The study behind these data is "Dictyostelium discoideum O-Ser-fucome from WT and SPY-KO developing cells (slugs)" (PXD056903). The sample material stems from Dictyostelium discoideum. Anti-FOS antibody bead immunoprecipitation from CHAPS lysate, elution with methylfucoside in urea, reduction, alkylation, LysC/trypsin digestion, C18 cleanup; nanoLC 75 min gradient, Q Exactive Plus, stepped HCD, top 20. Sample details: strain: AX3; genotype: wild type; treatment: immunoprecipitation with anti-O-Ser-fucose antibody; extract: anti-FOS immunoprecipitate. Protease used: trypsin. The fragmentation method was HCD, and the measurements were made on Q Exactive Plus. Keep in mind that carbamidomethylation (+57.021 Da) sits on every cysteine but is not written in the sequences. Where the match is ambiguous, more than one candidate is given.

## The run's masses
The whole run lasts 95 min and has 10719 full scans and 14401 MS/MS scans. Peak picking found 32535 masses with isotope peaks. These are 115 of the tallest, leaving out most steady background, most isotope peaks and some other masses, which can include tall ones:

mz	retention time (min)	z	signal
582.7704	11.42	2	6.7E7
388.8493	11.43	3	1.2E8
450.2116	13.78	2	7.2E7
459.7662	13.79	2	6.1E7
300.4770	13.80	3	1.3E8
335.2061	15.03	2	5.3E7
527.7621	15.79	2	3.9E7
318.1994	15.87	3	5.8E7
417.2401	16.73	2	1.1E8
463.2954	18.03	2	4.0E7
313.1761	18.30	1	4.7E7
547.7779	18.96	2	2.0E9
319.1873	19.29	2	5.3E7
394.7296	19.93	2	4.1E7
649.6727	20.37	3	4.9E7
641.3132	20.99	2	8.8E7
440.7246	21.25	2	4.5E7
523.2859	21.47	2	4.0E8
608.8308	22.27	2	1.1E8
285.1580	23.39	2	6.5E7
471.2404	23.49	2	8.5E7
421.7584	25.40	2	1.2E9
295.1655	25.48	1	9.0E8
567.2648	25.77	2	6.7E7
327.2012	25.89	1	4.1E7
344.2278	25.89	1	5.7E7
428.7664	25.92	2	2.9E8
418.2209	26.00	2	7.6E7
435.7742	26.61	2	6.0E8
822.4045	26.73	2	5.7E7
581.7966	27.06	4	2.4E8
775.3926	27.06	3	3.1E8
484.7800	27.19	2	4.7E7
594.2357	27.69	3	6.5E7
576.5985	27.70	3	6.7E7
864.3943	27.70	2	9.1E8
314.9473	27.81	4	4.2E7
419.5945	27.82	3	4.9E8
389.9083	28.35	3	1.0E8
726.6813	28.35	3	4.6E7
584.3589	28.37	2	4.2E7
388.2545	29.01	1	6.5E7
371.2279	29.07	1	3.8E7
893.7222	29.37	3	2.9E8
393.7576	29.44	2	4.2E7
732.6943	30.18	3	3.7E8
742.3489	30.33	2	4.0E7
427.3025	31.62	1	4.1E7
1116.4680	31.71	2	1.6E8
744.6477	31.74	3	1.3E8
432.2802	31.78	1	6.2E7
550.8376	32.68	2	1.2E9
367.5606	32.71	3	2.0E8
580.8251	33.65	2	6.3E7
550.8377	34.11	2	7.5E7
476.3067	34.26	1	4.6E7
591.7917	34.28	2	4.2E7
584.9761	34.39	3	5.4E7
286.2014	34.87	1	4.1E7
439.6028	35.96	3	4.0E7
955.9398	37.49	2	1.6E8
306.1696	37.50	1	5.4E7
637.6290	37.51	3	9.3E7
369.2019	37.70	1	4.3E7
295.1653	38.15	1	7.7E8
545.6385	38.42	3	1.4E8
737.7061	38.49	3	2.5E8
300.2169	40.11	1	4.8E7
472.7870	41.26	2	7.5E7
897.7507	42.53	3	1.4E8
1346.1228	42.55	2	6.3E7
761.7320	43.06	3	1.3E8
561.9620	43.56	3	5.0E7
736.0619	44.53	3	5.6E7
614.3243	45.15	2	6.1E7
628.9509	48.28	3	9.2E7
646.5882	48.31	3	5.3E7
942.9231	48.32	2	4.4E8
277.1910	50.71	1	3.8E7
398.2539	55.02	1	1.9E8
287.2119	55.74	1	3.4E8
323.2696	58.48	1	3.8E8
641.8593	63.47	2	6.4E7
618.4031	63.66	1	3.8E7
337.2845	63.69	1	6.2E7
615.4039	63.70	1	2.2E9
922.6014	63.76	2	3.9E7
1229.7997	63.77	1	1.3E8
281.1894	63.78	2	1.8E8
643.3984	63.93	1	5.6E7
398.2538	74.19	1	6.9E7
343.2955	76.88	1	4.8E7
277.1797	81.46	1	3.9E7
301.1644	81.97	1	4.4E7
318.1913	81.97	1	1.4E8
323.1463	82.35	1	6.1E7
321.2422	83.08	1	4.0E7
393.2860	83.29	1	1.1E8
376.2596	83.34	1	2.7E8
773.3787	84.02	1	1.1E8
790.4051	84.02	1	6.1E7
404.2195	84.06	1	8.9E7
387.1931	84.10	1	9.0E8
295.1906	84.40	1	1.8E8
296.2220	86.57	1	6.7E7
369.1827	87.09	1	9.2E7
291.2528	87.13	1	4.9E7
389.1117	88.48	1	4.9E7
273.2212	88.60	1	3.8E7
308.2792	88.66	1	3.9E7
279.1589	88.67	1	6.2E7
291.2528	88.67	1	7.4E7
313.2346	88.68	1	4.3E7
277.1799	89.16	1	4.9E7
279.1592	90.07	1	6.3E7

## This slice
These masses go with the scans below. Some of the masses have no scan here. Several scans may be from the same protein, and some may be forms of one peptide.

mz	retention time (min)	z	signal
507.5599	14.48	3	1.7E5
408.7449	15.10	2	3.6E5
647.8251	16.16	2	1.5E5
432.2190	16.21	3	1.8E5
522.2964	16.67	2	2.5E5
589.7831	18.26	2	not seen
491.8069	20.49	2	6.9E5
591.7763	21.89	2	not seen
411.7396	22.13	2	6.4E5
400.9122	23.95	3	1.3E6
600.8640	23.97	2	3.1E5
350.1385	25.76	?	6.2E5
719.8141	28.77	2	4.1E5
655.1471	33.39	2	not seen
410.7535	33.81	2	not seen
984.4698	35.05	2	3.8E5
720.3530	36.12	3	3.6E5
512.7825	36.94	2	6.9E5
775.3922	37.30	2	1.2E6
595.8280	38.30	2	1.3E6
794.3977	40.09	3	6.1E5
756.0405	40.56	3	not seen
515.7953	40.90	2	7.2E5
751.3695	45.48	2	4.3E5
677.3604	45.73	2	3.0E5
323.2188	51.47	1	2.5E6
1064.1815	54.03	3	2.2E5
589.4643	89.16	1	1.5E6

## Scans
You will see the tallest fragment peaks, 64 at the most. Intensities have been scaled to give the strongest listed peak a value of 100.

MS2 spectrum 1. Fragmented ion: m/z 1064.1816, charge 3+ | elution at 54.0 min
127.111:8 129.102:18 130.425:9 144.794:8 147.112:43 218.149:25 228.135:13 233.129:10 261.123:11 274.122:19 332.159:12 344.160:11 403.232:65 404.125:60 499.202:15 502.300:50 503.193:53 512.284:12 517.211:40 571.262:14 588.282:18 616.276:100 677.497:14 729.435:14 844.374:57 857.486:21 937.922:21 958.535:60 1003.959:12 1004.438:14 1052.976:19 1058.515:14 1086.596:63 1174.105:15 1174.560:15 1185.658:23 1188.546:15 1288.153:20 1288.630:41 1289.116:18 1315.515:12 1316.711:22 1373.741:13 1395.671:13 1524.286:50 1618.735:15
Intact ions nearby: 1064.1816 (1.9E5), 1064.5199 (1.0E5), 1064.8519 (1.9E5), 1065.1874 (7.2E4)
Explained peaks: y1 +K at 147.112; y2 +A at 218.149; y4 +NA at 403.232; y5 +V at 502.300; y7 +NI at 729.435; y8 +Q at 857.486; y9 +T at 958.535; y10 +Q at 1086.596; y11 +V at 1185.658; y12 +M at 1316.711; y22^2 at 1174.105; y24^2 +PM at 1288.153; b2 +IC at 274.122; b5 +GAD at 517.211; b6 +V at 616.276; b8 +PM at 844.374; b15 at 1618.735; y1-H2O at 129.102; b5-H2O at 499.202; a6 at 588.282; precursor-NH3^3 at 1058.515; NL internal at 228.135; PY-CO internal at 233.129; PY internal at 261.123; PYA internal at 332.159; TQN internal at 344.160; CGAD internal at 404.125
Peptide candidates:
* ICGADVPMPYASNLENAAMVQTQNIVNAAK (0.99)

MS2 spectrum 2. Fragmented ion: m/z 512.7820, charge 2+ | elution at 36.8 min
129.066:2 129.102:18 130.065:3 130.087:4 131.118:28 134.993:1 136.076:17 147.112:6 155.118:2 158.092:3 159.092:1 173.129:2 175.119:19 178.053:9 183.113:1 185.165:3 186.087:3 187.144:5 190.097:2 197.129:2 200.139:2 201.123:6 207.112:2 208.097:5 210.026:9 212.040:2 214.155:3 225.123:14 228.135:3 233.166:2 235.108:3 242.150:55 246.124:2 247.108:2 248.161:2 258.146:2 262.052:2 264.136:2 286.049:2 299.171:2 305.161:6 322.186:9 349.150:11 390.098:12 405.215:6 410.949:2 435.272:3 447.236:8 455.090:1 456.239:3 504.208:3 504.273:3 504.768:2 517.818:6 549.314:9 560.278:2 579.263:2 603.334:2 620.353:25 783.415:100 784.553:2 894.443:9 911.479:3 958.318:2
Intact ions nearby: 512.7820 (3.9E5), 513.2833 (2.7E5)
Explained peaks: y1 +R at 175.119; y2 +F at 322.186; y3 +L at 435.272; y4 +N at 549.314; y5 +A at 620.353; y6 +Y at 783.415; y7 +Q at 911.479; y7^2 at 456.239; b2 +LQ at 242.150; b3 +Y at 405.215; y1-NH3 at 158.092; y2-NH3 at 305.161; y5-NH3 at 603.334; y7-NH3 at 894.443; b2-NH3 at 225.123; a2 at 214.155; precursor-NH3^2 at 504.273; AN internal at 186.087; NL-CO internal at 200.139; YA-CO internal at 207.112; NL internal at 228.135; YA internal at 235.108; ANL internal at 299.171; YAN internal at 349.150; immonium Y at 136.076
Peptide candidates:
* LQYANLFR (0.50)
* LQYANIFR (0.50)
I/L variants: identical fragment masses.

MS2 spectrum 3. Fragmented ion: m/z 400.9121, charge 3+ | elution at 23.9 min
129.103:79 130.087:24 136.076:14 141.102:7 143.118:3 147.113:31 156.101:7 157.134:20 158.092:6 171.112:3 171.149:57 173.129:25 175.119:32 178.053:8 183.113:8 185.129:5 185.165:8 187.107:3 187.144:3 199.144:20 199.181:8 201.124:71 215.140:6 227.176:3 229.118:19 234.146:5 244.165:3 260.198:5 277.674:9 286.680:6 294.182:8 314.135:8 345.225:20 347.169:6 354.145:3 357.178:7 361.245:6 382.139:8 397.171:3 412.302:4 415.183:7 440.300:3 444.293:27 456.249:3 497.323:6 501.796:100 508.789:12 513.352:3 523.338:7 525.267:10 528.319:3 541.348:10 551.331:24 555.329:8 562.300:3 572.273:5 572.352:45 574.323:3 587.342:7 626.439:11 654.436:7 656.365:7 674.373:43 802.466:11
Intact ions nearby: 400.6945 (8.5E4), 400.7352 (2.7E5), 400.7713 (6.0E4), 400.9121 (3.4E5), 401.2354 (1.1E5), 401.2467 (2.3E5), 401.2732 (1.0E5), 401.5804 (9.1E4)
Explained peaks: y1 +K at 147.113; y2 +L at 260.198; y3 +T at 361.245; y6 +PTD at 674.373; y7 +K at 802.466; y9^2 +SI at 501.796; y10^2 +V at 551.331; b2 +VV at 199.144; y1-H2O at 129.103; y1-NH3 at 130.087; y6-H2O at 656.365; a2 at 171.149; PTD internal at 314.135; PTDT internal at 415.183
Peptide candidates:
* VVSIKPTDTLK (0.99)

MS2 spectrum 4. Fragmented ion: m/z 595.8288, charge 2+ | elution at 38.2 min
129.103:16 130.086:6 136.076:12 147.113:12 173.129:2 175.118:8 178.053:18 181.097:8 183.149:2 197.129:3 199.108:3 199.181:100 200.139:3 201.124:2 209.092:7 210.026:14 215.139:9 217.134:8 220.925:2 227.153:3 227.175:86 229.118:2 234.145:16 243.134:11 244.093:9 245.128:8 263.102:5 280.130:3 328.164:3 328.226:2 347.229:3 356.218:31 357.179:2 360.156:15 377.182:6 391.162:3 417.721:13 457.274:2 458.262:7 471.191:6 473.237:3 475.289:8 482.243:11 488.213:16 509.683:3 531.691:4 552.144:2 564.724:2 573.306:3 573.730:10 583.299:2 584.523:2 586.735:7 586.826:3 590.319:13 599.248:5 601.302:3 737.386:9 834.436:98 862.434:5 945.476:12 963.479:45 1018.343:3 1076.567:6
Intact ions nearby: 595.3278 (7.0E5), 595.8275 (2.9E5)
Explained peaks: y1 +K at 147.113; y2 +S at 234.145; y3 +L at 347.229; y4 +Q at 475.289; y5 +D at 590.319; y6 +F at 737.386; y7 +P at 834.436; y7^2 at 417.721; y8 +E at 963.479; y8^2 at 482.243; y9 +L at 1076.567; b2 +IL at 227.175; b3 +E at 356.218; y1-H2O at 129.103; y1-NH3 at 130.086; y4-H2O at 457.274; y4-NH3 at 458.262; y8-H2O at 945.476; y8-H2O^2 at 473.237; a2 at 199.181; a3 at 328.226; LS-CO internal at 173.129; LS internal at 201.124; LE-CO internal at 215.139; PF-CO internal at 217.134; LE internal at 243.134; DQ internal at 244.093; PF internal at 245.128; FD internal at 263.102; DQL internal at 357.179; PFD internal at 360.156; FDQ internal at 391.162; PFDQ internal at 488.213; PFDQL internal at 601.302
Peptide candidates:
* ILEPFDQLSK with an M+1 precursor (0.99)

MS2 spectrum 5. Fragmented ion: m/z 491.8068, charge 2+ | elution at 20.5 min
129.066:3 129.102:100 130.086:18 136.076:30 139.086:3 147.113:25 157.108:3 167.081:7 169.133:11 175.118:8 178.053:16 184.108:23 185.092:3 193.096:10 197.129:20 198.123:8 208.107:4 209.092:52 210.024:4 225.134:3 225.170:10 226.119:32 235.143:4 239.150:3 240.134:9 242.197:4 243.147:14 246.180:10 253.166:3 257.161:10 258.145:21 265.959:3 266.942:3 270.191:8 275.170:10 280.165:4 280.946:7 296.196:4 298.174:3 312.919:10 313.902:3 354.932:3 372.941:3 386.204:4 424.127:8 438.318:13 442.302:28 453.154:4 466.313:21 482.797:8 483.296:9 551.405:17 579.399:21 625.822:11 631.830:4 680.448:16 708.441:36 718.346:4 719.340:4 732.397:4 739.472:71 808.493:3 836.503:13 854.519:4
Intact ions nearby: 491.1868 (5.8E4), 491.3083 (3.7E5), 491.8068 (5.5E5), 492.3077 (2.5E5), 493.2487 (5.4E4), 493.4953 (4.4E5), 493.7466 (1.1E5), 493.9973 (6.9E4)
Explained peaks: y1 +K at 147.113; y2 +Q at 275.170; b2 +RL at 270.191; b4 +PV at 466.313; b5 +I at 579.399; b6 +E at 708.441; b7 +Q at 836.503; y1-H2O at 129.102; y1-NH3 at 130.086; y2-H2O at 257.161; y2-NH3 at 258.145; y3-H2O at 386.204; y7-H2O at 808.493; b2-NH3 at 253.166; a2 at 242.197; a4 at 438.318; a5 at 551.405; a6 at 680.448; precursor-H2O^2 at 482.797; precursor-NH3^2 at 483.296
Peptide candidates:
* RLPVIEQK (0.90)

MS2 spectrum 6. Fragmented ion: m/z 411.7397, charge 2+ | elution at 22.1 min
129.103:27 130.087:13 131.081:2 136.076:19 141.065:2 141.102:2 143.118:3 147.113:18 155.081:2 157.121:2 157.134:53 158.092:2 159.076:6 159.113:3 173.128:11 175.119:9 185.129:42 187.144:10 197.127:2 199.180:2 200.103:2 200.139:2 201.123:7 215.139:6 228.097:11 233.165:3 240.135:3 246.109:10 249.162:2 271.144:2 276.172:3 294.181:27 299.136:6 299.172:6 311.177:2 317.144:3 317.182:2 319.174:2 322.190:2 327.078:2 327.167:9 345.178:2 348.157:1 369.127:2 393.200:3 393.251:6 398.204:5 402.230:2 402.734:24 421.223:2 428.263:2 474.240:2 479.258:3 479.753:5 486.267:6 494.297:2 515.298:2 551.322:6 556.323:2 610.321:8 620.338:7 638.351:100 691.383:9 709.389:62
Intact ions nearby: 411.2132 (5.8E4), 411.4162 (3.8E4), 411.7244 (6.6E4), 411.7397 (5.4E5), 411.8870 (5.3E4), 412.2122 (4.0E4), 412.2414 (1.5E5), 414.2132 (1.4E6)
Explained peaks: y1 +K at 147.113; y2 +F at 294.181; y3 +V at 393.251; y4 +T at 494.297; y5 +G at 551.322; y6 +S at 638.351; y7 +A at 709.389; b2 +IA at 185.129; y1-H2O at 129.103; y1-NH3 at 130.087; y2-H2O at 276.172; y6-H2O at 620.338; y7-H2O at 691.383; a2 at 157.134; precursor-H2O^2 at 402.734; AS-CO internal at 131.081; AS-H2O internal at 141.065; AS internal at 159.076; TV-CO internal at 173.128; TV internal at 201.123; SGT-H2O internal at 228.097; SGT internal at 246.109; ASGT internal at 317.144; SGTV internal at 345.178
Peptide candidates:
* IASGTVFK (0.99)

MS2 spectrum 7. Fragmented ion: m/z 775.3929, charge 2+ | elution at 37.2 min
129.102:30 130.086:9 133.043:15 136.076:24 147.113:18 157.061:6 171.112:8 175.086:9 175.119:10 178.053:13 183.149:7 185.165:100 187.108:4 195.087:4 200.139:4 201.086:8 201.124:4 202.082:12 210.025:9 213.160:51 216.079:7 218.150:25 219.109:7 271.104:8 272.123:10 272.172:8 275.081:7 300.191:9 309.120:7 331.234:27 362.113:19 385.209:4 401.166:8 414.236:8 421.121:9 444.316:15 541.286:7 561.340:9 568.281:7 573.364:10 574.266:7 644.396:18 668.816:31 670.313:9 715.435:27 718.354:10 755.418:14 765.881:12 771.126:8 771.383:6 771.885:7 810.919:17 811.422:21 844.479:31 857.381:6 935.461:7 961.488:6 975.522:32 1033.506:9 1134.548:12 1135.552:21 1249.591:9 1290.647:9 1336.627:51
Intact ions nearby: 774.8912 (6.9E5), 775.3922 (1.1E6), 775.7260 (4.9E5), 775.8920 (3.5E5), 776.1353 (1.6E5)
Explained peaks: y1 +K at 147.113; y2 +A at 218.150; y3 +L at 331.234; y4 +I at 444.316; y5 +E at 573.364; y6 +A at 644.396; y7 +A at 715.435; y8 +E at 844.479; y9 +M at 975.522; y10 +C at 1135.552; y10^2 at 568.281; y11 +N at 1249.591; y12 +S at 1336.627; y12^2 at 668.816; y13^2 +V at 718.354; b2 +IV at 213.160; b3 +S at 300.191; b4 +N at 414.236; b5 +C at 574.266; y1-H2O at 129.102; y1-NH3 at 130.086; y2-H2O at 200.139; y2-NH3 at 201.124; a2 at 185.165; precursor-H2O^2 at 765.881; VS internal at 187.108; EA internal at 201.086; SN internal at 202.082; EAA internal at 272.123; NC internal at 275.081; SNC internal at 362.113; AAEI internal at 385.209; EAAE internal at 401.166; CME internal at 421.121; immonium C(cam) at 133.043
Peptide candidates:
* IVSNCMEAAEILAK with an M+1 precursor (0.99)

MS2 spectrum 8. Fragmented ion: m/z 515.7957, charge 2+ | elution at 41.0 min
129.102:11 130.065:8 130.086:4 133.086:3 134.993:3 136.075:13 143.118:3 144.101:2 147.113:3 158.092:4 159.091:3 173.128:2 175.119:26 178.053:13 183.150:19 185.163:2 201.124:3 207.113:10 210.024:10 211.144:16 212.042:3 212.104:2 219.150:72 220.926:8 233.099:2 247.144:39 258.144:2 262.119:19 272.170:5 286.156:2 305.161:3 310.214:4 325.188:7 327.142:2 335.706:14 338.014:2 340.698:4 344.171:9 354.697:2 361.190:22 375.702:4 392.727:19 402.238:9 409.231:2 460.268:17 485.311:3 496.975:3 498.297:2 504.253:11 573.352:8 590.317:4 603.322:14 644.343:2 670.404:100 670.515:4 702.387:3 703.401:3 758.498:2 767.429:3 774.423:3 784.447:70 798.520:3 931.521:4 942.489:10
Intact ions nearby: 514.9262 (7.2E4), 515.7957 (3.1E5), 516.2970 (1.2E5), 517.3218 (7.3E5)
Explained peaks: y1 +R at 175.119; y3 +VW at 460.268; y4 +I at 573.352; y5^2 +P at 335.706; y6 +N at 784.447; y6^2 at 392.727; y7 +F at 931.521; b2 +VF at 247.144; b3 +N at 361.190; y1-NH3 at 158.092; y2-NH3 at 344.171; y6-NH3 at 767.429; a2 at 219.150; PI-CO internal at 183.150; PI internal at 211.144; NP internal at 212.104; FN internal at 262.119; VW internal at 286.156; PIV internal at 310.214; NPI internal at 325.188; immonium W at 159.091
Peptide candidates:
* VFNPIVWR (0.99)

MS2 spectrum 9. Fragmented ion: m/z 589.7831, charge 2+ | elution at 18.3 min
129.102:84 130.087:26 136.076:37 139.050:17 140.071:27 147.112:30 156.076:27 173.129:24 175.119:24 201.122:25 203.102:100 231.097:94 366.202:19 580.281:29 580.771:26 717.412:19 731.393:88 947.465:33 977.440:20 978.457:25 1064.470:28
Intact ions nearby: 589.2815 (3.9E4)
Explained peaks: y1 +K at 147.112; y7 at 731.393; y7^2 at 366.202; y9 +SE at 947.465; b2 +TE at 231.097; y1-H2O at 129.102; y1-NH3 at 130.087; y2-NH3 at 201.122; a2 at 203.102; precursor-H2O^2 at 580.281; precursor-NH3^2 at 580.771
Peptide candidates:
* TESEPDTLSAK with an M+1 precursor (0.75)

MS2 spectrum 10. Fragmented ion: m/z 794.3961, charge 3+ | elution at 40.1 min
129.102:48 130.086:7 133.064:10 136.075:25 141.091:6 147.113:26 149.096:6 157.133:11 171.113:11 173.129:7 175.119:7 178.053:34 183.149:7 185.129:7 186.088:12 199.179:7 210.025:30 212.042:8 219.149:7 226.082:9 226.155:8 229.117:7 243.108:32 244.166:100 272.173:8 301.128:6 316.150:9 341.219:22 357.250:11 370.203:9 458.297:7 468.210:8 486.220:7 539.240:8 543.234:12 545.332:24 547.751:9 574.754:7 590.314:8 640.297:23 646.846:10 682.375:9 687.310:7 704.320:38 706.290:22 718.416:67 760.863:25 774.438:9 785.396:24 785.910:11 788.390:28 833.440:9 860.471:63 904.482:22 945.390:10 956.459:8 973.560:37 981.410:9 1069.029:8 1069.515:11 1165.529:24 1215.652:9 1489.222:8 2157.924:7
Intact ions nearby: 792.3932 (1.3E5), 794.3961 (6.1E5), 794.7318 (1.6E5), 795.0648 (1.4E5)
Explained peaks: y1 +K at 147.113; y2 +P at 244.166; y3 +L at 357.250; y4 +T at 458.297; y5 +S at 545.332; y8 +SDI at 860.471; y9 +L at 973.560; y11 +NQ at 1215.652; b2 +NQ at 243.108; b4 +YH at 543.234; b5 +Y at 706.290; b8 +SST at 981.410; b9^2 +L at 547.751; b10 +A at 1165.529; b11^2 +N at 640.297; b12^2 +Q at 704.320; b13^2 +L at 760.863; b19^2 at 1069.029; y1-H2O at 129.102; y1-NH3 at 130.086; y2-H2O at 226.155; y15-NH3^2 at 785.910; b2-NH3 at 226.082; b9-NH3^2 at 539.240; b10-NH3^2 at 574.754; precursor-NH3^3 at 788.390; LA-CO internal at 157.133; LA internal at 185.129; AN internal at 186.088; DI internal at 229.117; YH internal at 301.128; LSD internal at 316.150; immonium Y at 136.075
Peptide candidates:
* NQYHYSSTLANQLSDISTLPK with an M+1 precursor (0.99)

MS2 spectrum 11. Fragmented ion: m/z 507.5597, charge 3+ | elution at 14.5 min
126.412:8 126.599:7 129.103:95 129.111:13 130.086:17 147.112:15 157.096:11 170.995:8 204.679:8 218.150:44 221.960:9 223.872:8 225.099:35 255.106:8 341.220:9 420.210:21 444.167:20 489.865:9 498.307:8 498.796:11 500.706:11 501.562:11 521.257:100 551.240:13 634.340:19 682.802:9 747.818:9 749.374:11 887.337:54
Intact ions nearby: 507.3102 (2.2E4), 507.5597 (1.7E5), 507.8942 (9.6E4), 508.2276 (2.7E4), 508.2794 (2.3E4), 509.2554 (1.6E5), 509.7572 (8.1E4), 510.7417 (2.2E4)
Explained peaks: y1 +K at 147.112; y2 +A at 218.150; y4 +SD at 420.210; y5 +T at 521.257; y6 +I at 634.340; y7 +D at 749.374; y13^2 at 682.802; b2 +GV at 157.096; b9 at 887.337; b9^2 at 444.167; b10^2 +I at 500.706; b11^2 +T at 551.240; y1-NH3 at 130.086; a2 at 129.103; precursor-H2O^3 at 501.562; SH internal at 225.099
Peptide candidates:
* GVSHSCSGDITSDAK (0.99)

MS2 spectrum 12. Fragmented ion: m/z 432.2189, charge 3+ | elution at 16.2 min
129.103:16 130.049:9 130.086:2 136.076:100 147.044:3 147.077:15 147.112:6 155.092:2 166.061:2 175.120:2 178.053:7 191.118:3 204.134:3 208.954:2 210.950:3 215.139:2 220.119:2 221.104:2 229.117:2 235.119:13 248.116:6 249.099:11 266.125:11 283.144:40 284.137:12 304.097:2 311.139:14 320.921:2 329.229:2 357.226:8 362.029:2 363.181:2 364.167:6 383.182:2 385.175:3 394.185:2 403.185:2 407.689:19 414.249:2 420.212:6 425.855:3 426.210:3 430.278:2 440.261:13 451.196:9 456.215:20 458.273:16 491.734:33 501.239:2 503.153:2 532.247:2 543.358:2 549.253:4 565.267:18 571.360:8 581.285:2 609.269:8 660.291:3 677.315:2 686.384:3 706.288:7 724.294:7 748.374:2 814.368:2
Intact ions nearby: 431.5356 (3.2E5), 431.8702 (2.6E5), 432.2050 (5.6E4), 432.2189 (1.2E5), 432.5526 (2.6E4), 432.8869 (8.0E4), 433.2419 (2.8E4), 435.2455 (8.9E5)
Explained peaks: y1 +K at 147.112; y2 +G at 204.134; y3 +C at 364.167; y4 +S at 451.196; y6 +GT at 609.269; y7 +D at 724.294; b3 +RTV at 357.226; b4 +T at 458.273; b5 +L at 571.360; b6 +D at 686.384; y1-H2O at 129.103; y1-NH3 at 130.086; y7-H2O at 706.288; b4-H2O at 440.261; a3 at 329.229; a4 at 430.278; a5 at 543.358; precursor-H2O^3 at 426.210
Peptide candidates:
* RTVTLDGTSCGK (0.99)

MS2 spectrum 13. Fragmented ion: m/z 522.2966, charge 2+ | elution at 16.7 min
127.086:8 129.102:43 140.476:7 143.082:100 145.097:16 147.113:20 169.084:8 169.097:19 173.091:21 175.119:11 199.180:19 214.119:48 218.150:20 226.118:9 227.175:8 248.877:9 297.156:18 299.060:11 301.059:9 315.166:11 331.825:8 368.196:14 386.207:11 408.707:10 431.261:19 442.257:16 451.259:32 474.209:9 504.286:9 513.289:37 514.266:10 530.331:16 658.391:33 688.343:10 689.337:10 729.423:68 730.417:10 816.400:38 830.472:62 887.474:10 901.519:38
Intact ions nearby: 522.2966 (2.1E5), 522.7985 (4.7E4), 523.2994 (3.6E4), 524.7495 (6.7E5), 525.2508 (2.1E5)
Explained peaks: y1 +K at 147.113; y2 +A at 218.150; y4 +NV at 431.261; y5 +V at 530.331; y6 +Q at 658.391; y7 +A at 729.423; y8 +T at 830.472; y9 +A at 901.519; y9^2 at 451.259; b2 +AA at 143.082; b3 +A at 214.119; b4 +T at 315.166; b5 +A at 386.207; b6 +Q at 514.266; y1-H2O at 129.102; y9-H2O^2 at 442.257; b4-H2O at 297.156; b5-H2O at 368.196; precursor-H2O^2 at 513.289; AT-CO internal at 145.097; AT internal at 173.091
Peptide candidates:
* AAATAQVNVAK (0.99)

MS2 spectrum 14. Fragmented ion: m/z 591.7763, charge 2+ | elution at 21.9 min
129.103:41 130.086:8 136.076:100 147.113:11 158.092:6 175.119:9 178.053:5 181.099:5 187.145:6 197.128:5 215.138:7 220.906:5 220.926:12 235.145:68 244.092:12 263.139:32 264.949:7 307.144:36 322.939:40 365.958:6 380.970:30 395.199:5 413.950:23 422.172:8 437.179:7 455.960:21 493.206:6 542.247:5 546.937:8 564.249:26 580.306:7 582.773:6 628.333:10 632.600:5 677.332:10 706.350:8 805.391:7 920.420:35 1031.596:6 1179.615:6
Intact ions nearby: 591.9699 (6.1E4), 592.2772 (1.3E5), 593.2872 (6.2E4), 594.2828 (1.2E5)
Explained peaks: y1 +K at 147.113; y2 +C at 307.144; y3 +D at 422.172; y4 +A at 493.206; y5 +A at 564.249; y6 +I at 677.332; y7 +Q at 805.391; y8 +D at 920.420; b2 +YV at 263.139; y1-H2O at 129.103; y1-NH3 at 130.086; a2 at 235.145; precursor-H2O^2 at 582.773; DQ internal at 244.092; immonium Y at 136.076
Peptide candidates:
* YVDQIAADCK (0.99)

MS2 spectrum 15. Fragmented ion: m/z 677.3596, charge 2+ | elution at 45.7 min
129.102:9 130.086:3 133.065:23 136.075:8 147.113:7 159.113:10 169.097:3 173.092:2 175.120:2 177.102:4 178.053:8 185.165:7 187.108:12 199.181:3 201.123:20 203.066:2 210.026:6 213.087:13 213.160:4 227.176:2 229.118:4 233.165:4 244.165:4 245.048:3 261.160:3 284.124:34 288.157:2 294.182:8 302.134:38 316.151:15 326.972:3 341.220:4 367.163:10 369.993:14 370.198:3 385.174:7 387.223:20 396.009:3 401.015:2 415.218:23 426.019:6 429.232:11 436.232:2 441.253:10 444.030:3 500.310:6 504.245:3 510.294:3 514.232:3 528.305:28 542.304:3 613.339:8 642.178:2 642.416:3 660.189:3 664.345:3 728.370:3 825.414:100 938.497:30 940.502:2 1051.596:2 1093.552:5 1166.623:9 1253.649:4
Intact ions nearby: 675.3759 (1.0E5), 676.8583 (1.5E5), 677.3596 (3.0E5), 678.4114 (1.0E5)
Explained peaks: y1 +K at 147.113; y2 +F at 294.182; y3 +F at 441.253; y4 +T at 542.304; y5 +A at 613.339; y6 +D at 728.370; y7 +P at 825.414; y8 +L at 938.497; y9 +I at 1051.596; y10 +D at 1166.623; y11 +S at 1253.649; b2 +VS at 187.108; b3 +D at 302.134; b4 +I at 415.218; b5 +L at 528.305; y1-H2O at 129.102; y1-NH3 at 130.086; b2-H2O at 169.097; b3-H2O at 284.124; b5-H2O at 510.294; a2 at 159.113; a4 at 387.223; a5 at 500.310; AT internal at 173.092; IL-CO internal at 199.181; DI-CO internal at 201.123; SD internal at 203.066; PD internal at 213.087; IL internal at 227.176; DI internal at 229.118; SDI internal at 316.151; PDAT internal at 385.174
Peptide candidates:
* VSDILPDATFFK with an M+1 precursor (0.99)

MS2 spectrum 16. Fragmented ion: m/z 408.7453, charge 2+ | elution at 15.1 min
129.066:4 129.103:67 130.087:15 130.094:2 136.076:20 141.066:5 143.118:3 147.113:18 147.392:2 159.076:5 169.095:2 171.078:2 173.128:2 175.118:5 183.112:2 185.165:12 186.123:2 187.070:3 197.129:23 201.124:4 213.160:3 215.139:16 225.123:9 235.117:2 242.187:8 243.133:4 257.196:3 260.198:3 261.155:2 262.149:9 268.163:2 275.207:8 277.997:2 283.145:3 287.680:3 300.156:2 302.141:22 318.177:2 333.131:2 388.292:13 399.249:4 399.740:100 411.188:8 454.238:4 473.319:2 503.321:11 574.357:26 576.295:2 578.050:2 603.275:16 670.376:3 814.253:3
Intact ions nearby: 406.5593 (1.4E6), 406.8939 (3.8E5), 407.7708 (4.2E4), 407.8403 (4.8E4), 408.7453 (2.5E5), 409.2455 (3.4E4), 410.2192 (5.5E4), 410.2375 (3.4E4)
Explained peaks: y1 +K at 147.113; y2 +K at 275.207; y3 +L at 388.292; y4 +D at 503.321; y5 +A at 574.357; y5^2 at 287.680; b2 +EL at 243.133; b6 at 670.376; y1-H2O at 129.103; y1-NH3 at 130.087; y2-H2O at 257.196; b2-H2O at 225.123; b4-H2O at 411.188; a2 at 215.139; precursor-H2O^2 at 399.740; AD-CO internal at 159.076; AD internal at 187.070; LK internal at 242.187; LAD internal at 300.156
Peptide candidates:
* ELADLKK (0.50)
* EIADLKK (0.50)
I/L variants: identical fragment masses.

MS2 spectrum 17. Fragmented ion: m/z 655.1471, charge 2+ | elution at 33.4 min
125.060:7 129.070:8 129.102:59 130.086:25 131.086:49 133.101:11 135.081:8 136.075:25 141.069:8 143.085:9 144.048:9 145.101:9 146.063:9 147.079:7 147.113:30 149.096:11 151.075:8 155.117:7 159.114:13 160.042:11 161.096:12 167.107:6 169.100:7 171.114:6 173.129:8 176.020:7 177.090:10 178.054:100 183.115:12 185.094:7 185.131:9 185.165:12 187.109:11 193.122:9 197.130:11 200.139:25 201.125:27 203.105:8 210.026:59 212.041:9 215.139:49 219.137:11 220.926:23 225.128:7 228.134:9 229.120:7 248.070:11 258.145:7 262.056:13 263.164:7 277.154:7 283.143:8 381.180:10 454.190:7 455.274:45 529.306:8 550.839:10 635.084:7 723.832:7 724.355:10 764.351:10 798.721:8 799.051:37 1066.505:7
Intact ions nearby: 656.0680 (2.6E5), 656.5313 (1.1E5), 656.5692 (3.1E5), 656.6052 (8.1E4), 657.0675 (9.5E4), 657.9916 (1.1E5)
Explained peaks: no assignments
Peptide candidates: no confident match

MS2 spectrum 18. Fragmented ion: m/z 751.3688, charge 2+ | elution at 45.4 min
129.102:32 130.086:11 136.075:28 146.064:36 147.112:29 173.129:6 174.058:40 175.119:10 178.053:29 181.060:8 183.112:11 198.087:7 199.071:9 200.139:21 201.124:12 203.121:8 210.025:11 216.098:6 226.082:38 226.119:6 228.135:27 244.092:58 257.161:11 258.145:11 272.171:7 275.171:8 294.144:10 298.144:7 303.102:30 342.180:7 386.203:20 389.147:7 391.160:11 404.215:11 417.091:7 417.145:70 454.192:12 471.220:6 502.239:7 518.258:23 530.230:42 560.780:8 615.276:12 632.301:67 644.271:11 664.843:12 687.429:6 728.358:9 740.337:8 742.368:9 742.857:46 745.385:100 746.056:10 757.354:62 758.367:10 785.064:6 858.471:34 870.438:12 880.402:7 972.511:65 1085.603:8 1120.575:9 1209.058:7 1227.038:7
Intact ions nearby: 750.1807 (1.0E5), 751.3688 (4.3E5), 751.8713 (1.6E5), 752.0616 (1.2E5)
Explained peaks: y1 +K at 147.112; y2 +Q at 275.171; y3 +E at 404.215; y4 +N at 518.258; y5 +N at 632.301; y6 +L at 745.385; y7 +I at 858.471; y8 +N at 972.511; y9 +L at 1085.603; y11^2 +EN at 664.843; b1 +(+42.01)-M at 174.058; b2 +E at 303.102; b3 +N at 417.145; b4 +L at 530.230; b5 +N at 644.271; b6 +I at 757.354; b7 +L at 870.438; y1-H2O at 129.102; y1-NH3 at 130.086; y2-H2O at 257.161; y2-NH3 at 258.145; y3-H2O at 386.203; y5-NH3 at 615.276; y6-NH3 at 728.358; b6-NH3 at 740.337; a1 at 146.064; a3 at 389.147; precursor-H2O^2 at 742.368; precursor-NH3^2 at 742.857; NL-CO internal at 200.139; EN-CO internal at 216.098; EN-H2O internal at 226.082; NL internal at 228.135; EN internal at 244.092; NLN internal at 342.180; ENLN internal at 471.220
Peptide candidates:
* (+42.01)-MENLNILNNEQK (0.99)

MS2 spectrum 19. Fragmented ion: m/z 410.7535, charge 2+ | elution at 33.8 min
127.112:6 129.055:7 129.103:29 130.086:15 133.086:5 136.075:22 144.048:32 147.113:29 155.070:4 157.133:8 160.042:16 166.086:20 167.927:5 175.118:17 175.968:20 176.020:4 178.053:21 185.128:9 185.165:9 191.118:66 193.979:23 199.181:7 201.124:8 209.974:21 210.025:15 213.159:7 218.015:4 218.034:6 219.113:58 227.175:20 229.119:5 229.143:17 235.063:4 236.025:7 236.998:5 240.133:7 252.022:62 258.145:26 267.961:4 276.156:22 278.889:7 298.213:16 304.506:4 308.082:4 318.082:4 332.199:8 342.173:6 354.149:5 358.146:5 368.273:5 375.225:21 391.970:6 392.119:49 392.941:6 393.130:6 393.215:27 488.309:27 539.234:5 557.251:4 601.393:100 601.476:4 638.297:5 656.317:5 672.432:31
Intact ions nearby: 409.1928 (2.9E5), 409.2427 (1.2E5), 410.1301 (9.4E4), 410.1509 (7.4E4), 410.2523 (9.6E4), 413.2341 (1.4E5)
Explained peaks: y1 +K at 147.113; y2 +E at 276.156; y3 +V at 375.225; y4 +L at 488.309; y5 +L at 601.393; y6 +A at 672.432; b2 +FA at 219.113; b3 +L at 332.199; y1-H2O at 129.103; y1-NH3 at 130.086; y2-H2O at 258.145; a2 at 191.118; ALL internal at 298.213
Peptide candidates:
* FALLVEK with an M+1 precursor (0.99)

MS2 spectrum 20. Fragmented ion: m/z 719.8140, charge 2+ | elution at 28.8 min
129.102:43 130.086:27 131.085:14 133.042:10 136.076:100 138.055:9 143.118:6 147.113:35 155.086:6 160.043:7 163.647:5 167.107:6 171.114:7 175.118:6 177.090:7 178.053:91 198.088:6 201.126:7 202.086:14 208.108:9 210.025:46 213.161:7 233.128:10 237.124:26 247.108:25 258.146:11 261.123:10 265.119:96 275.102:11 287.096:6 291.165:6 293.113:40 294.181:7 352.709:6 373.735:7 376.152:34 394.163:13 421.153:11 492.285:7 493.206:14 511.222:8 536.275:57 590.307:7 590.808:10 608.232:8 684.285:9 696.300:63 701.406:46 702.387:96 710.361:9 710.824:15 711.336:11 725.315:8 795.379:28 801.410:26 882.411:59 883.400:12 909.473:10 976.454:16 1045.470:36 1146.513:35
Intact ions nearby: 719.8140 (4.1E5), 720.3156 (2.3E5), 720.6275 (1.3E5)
Explained peaks: y1 +K at 147.113; y4 +PYE at 536.275; y5 +C at 696.300; y6 +V at 795.379; y7 +S at 882.411; y8 +Y at 1045.470; y9 +T at 1146.513; b2 +EY at 293.113; b3 +T at 394.163; y1-H2O at 129.102; y1-NH3 at 130.086; y2-H2O at 258.146; b2-H2O at 275.102; b3-H2O at 376.152; b6-H2O at 725.315; a2 at 265.119; PY-CO internal at 233.128; PY internal at 261.123; CPY internal at 421.153; immonium C(cam) at 133.042; immonium Y at 136.076
Peptide candidates:
* EYTYSVCPYEK (0.99)

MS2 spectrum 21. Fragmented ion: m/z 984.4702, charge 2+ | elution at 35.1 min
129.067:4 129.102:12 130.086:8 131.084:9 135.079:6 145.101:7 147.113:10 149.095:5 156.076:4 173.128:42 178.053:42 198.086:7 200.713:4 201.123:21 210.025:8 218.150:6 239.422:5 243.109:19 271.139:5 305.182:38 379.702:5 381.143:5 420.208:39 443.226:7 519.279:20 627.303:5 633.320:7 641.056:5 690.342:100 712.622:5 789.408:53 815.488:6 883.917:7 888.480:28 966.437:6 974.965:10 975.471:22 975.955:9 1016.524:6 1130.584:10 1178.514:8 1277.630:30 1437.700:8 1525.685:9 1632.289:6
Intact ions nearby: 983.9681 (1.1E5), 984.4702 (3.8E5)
Explained peaks: y1 +K at 147.113; y2 +A at 218.150; y3 +S at 305.182; y4 +D at 420.208; y5 +V at 519.279; y6 +N at 633.320; y7 +G at 690.342; y8 +V at 789.408; y9 +V at 888.480; y10 +Q at 1016.524; y11 +N at 1130.584; y12 +F at 1277.630; y13 +C at 1437.700; y17^2 at 883.917; b2 +SL at 201.123; b5 +GGQ at 443.226; b11 at 1178.514; y1-H2O at 129.102; y1-NH3 at 130.086; a2 at 173.128; precursor-H2O^2 at 974.965; NQ internal at 243.109; VGN internal at 271.139; precursor-H2O^2+i at 975.471
Peptide candidates:
* SLGGQSCFNQVVGNVDSAK with an M+1 precursor (0.99)

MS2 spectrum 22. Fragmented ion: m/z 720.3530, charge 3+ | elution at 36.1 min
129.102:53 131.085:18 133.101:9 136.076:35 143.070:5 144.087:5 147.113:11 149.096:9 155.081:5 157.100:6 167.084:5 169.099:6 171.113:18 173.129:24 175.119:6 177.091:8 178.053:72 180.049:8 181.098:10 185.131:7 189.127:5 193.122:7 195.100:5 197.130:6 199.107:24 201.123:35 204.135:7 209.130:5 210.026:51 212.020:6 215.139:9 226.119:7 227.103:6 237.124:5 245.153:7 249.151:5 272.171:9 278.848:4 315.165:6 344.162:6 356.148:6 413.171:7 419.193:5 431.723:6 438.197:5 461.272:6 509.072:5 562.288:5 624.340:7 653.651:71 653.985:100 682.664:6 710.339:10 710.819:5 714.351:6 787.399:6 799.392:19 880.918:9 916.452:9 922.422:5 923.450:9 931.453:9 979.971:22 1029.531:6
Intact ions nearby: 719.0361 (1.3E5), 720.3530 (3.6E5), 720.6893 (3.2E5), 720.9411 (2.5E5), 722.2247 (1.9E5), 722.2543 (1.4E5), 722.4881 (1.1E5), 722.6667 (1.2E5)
Explained peaks: y1 +K at 147.113; y2 +G at 204.135; y4 +KE at 461.272; y5 +Y at 624.340; y6 +Y at 787.399; y8 +LE at 1029.531; y14^2 at 799.392; y15^2 +Y at 880.918; y16^2 +T at 931.453; y17^2 +P at 979.971; y17^3 at 653.651; y18^3 +S at 682.664; b2 +LS at 201.123; b5 +PTY at 562.288; y1-H2O at 129.102; y3-H2O at 315.165; a2 at 173.129; precursor-H2O^3 at 714.351; PEE internal at 356.148; PTYG internal at 419.193; immonium Y at 136.076; y17^3+i at 653.985
Peptide candidates:
* LSPTYGVGPEELEYYKEGK (0.99)

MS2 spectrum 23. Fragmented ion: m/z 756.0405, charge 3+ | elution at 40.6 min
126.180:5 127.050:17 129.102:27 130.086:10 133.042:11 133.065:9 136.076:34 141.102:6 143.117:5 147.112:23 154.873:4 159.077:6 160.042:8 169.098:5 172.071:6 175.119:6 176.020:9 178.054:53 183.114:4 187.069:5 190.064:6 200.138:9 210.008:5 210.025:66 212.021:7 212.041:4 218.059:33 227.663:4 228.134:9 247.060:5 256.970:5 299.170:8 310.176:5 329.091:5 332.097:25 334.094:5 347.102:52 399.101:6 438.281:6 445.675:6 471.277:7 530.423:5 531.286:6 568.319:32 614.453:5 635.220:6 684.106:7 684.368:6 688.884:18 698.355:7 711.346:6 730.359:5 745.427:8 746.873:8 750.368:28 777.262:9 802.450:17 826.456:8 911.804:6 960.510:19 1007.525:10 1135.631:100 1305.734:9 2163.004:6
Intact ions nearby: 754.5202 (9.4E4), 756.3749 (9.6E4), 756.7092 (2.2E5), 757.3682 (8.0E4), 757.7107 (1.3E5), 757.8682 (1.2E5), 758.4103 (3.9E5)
Explained peaks: y1 +K at 147.112; y2 +Y at 310.176; y5 +PYQ at 698.355; y9 at 1135.631; y9^2 at 568.319; y11 +GI at 1305.734; y12^2 +A at 688.884; y13^2 +L at 745.427; y14^2 +N at 802.450; y17^2 +CGV at 960.510; b2 +CG at 218.059; b3 +E at 347.102; b7 at 777.262; y1-H2O at 129.102; y1-NH3 at 130.086; b3-H2O at 329.091; a1 at 133.042; a2 at 190.064; precursor-NH3^3 at 750.368; PA-CO internal at 141.102; GE-CO internal at 159.077; PA internal at 169.098; GE internal at 187.069; NL-CO internal at 200.138; NL internal at 228.134; NLA internal at 299.170; PALR internal at 438.281; immonium Y at 136.076
Peptide candidates:
* CGECGVNLAGIPALRPYQYK (0.99)

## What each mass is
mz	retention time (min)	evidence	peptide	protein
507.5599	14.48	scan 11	GVSHSCSGDITSDAK	rsc12
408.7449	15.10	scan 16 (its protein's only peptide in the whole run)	ELADLKK (I or L uncertain)	D1 ORF (Q23870) (rests on one peptide)
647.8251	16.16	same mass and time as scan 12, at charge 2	RTVTLDGTSCGK	rsc12
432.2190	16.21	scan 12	RTVTLDGTSCGK	rsc12
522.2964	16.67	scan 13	AAATAQVNVAK	rsc12
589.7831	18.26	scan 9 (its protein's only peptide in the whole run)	TESEPDTLSAK with an M+1 precursor (uncertain)	DDB_G0291650, if the peptide is right (rests on one peptide)
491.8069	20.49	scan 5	RLPVIEQK	CBS domain-containing protein (Q54WW1)
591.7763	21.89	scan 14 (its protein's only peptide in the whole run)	YVDQIAADCK	dlpB (rests on one peptide)
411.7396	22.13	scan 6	IASGTVFK	rsc12
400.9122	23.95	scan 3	VVSIKPTDTLK	CBS domain-containing protein (Q54WW1)
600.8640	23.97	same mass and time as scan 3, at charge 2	VVSIKPTDTLK	CBS domain-containing protein (Q54WW1)
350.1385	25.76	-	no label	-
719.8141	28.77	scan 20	EYTYSVCPYEK	Glucosidase 2 subunit beta (Q55BK1)
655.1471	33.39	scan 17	no label	-
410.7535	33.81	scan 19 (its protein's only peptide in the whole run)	FALLVEK with an M+1 precursor	DDB_G0291650 (rests on one peptide)
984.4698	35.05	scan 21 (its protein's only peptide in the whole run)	SLGGQSCFNQVVGNVDSAK with an M+1 precursor	Uncharacterized protein (Q54M12) (rests on one peptide)
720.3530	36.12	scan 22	LSPTYGVGPEELEYYKEGK	Glucosidase 2 subunit beta (Q55BK1)
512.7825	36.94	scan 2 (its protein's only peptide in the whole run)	LQYANLFR (I or L uncertain)	dia2 (rests on one peptide)
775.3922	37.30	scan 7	IVSNCMEAAEILAK with an M+1 precursor	pdhB
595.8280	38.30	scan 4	ILEPFDQLSK with an M+1 precursor	CBS domain-containing protein (Q54WW1)
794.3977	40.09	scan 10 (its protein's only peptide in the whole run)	NQYHYSSTLANQLSDISTLPK with an M+1 precursor	Uncharacterized protein (Q54M12) (rests on one peptide)
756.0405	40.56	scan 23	CGECGVNLAGIPALRPYQYK	rpl34
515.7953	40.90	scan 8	VFNPIVWR	pdhB
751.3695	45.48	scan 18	(+42.01)-MENLNILNNEQK	CBS domain-containing protein (Q54WW1)
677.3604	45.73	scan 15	VSDILPDATFFK with an M+1 precursor	CBS domain-containing protein (Q54WW1)
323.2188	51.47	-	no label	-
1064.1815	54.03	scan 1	ICGADVPMPYASNLENAAMVQTQNIVNAAK	pdhB
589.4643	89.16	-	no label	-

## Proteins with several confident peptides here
- Scans 1, 7 and 8: 3 peptides of Pyruvate dehydrogenase E1 component subunit beta, mitochondrial (pdhB, Q86HX0). These scans cover residues 134-141, 241-254 and 320-349 of its 356 residues.
- Scans 3, 4, 5, 15 and 18: 5 peptides of CBS domain-containing protein (DDB_G0279363, Q54WW1). These scans cover residues 1-12, 29-39, 52-59, 98-109 and 157-166 of its 171 residues.
- Scans 6, 11, 12 and 13: 4 peptides of Uncharacterized protein (rsc12, Q54Y53). These scans cover residues 24-35, 297-307, 530-544 and 991-998 of its 1062 residues.
- Scans 10 and 21: 2 peptides of Uncharacterized protein (DDB_G0286269, Q54M12). These scans cover residues 150-168 and 683-703 of its 1091 residues.
- Scans 20 and 22: 2 peptides of Glucosidase 2 subunit beta (DDB_G0271120, Q55BK1). These scans cover residues 21-39 and 428-438 of its 524 residues.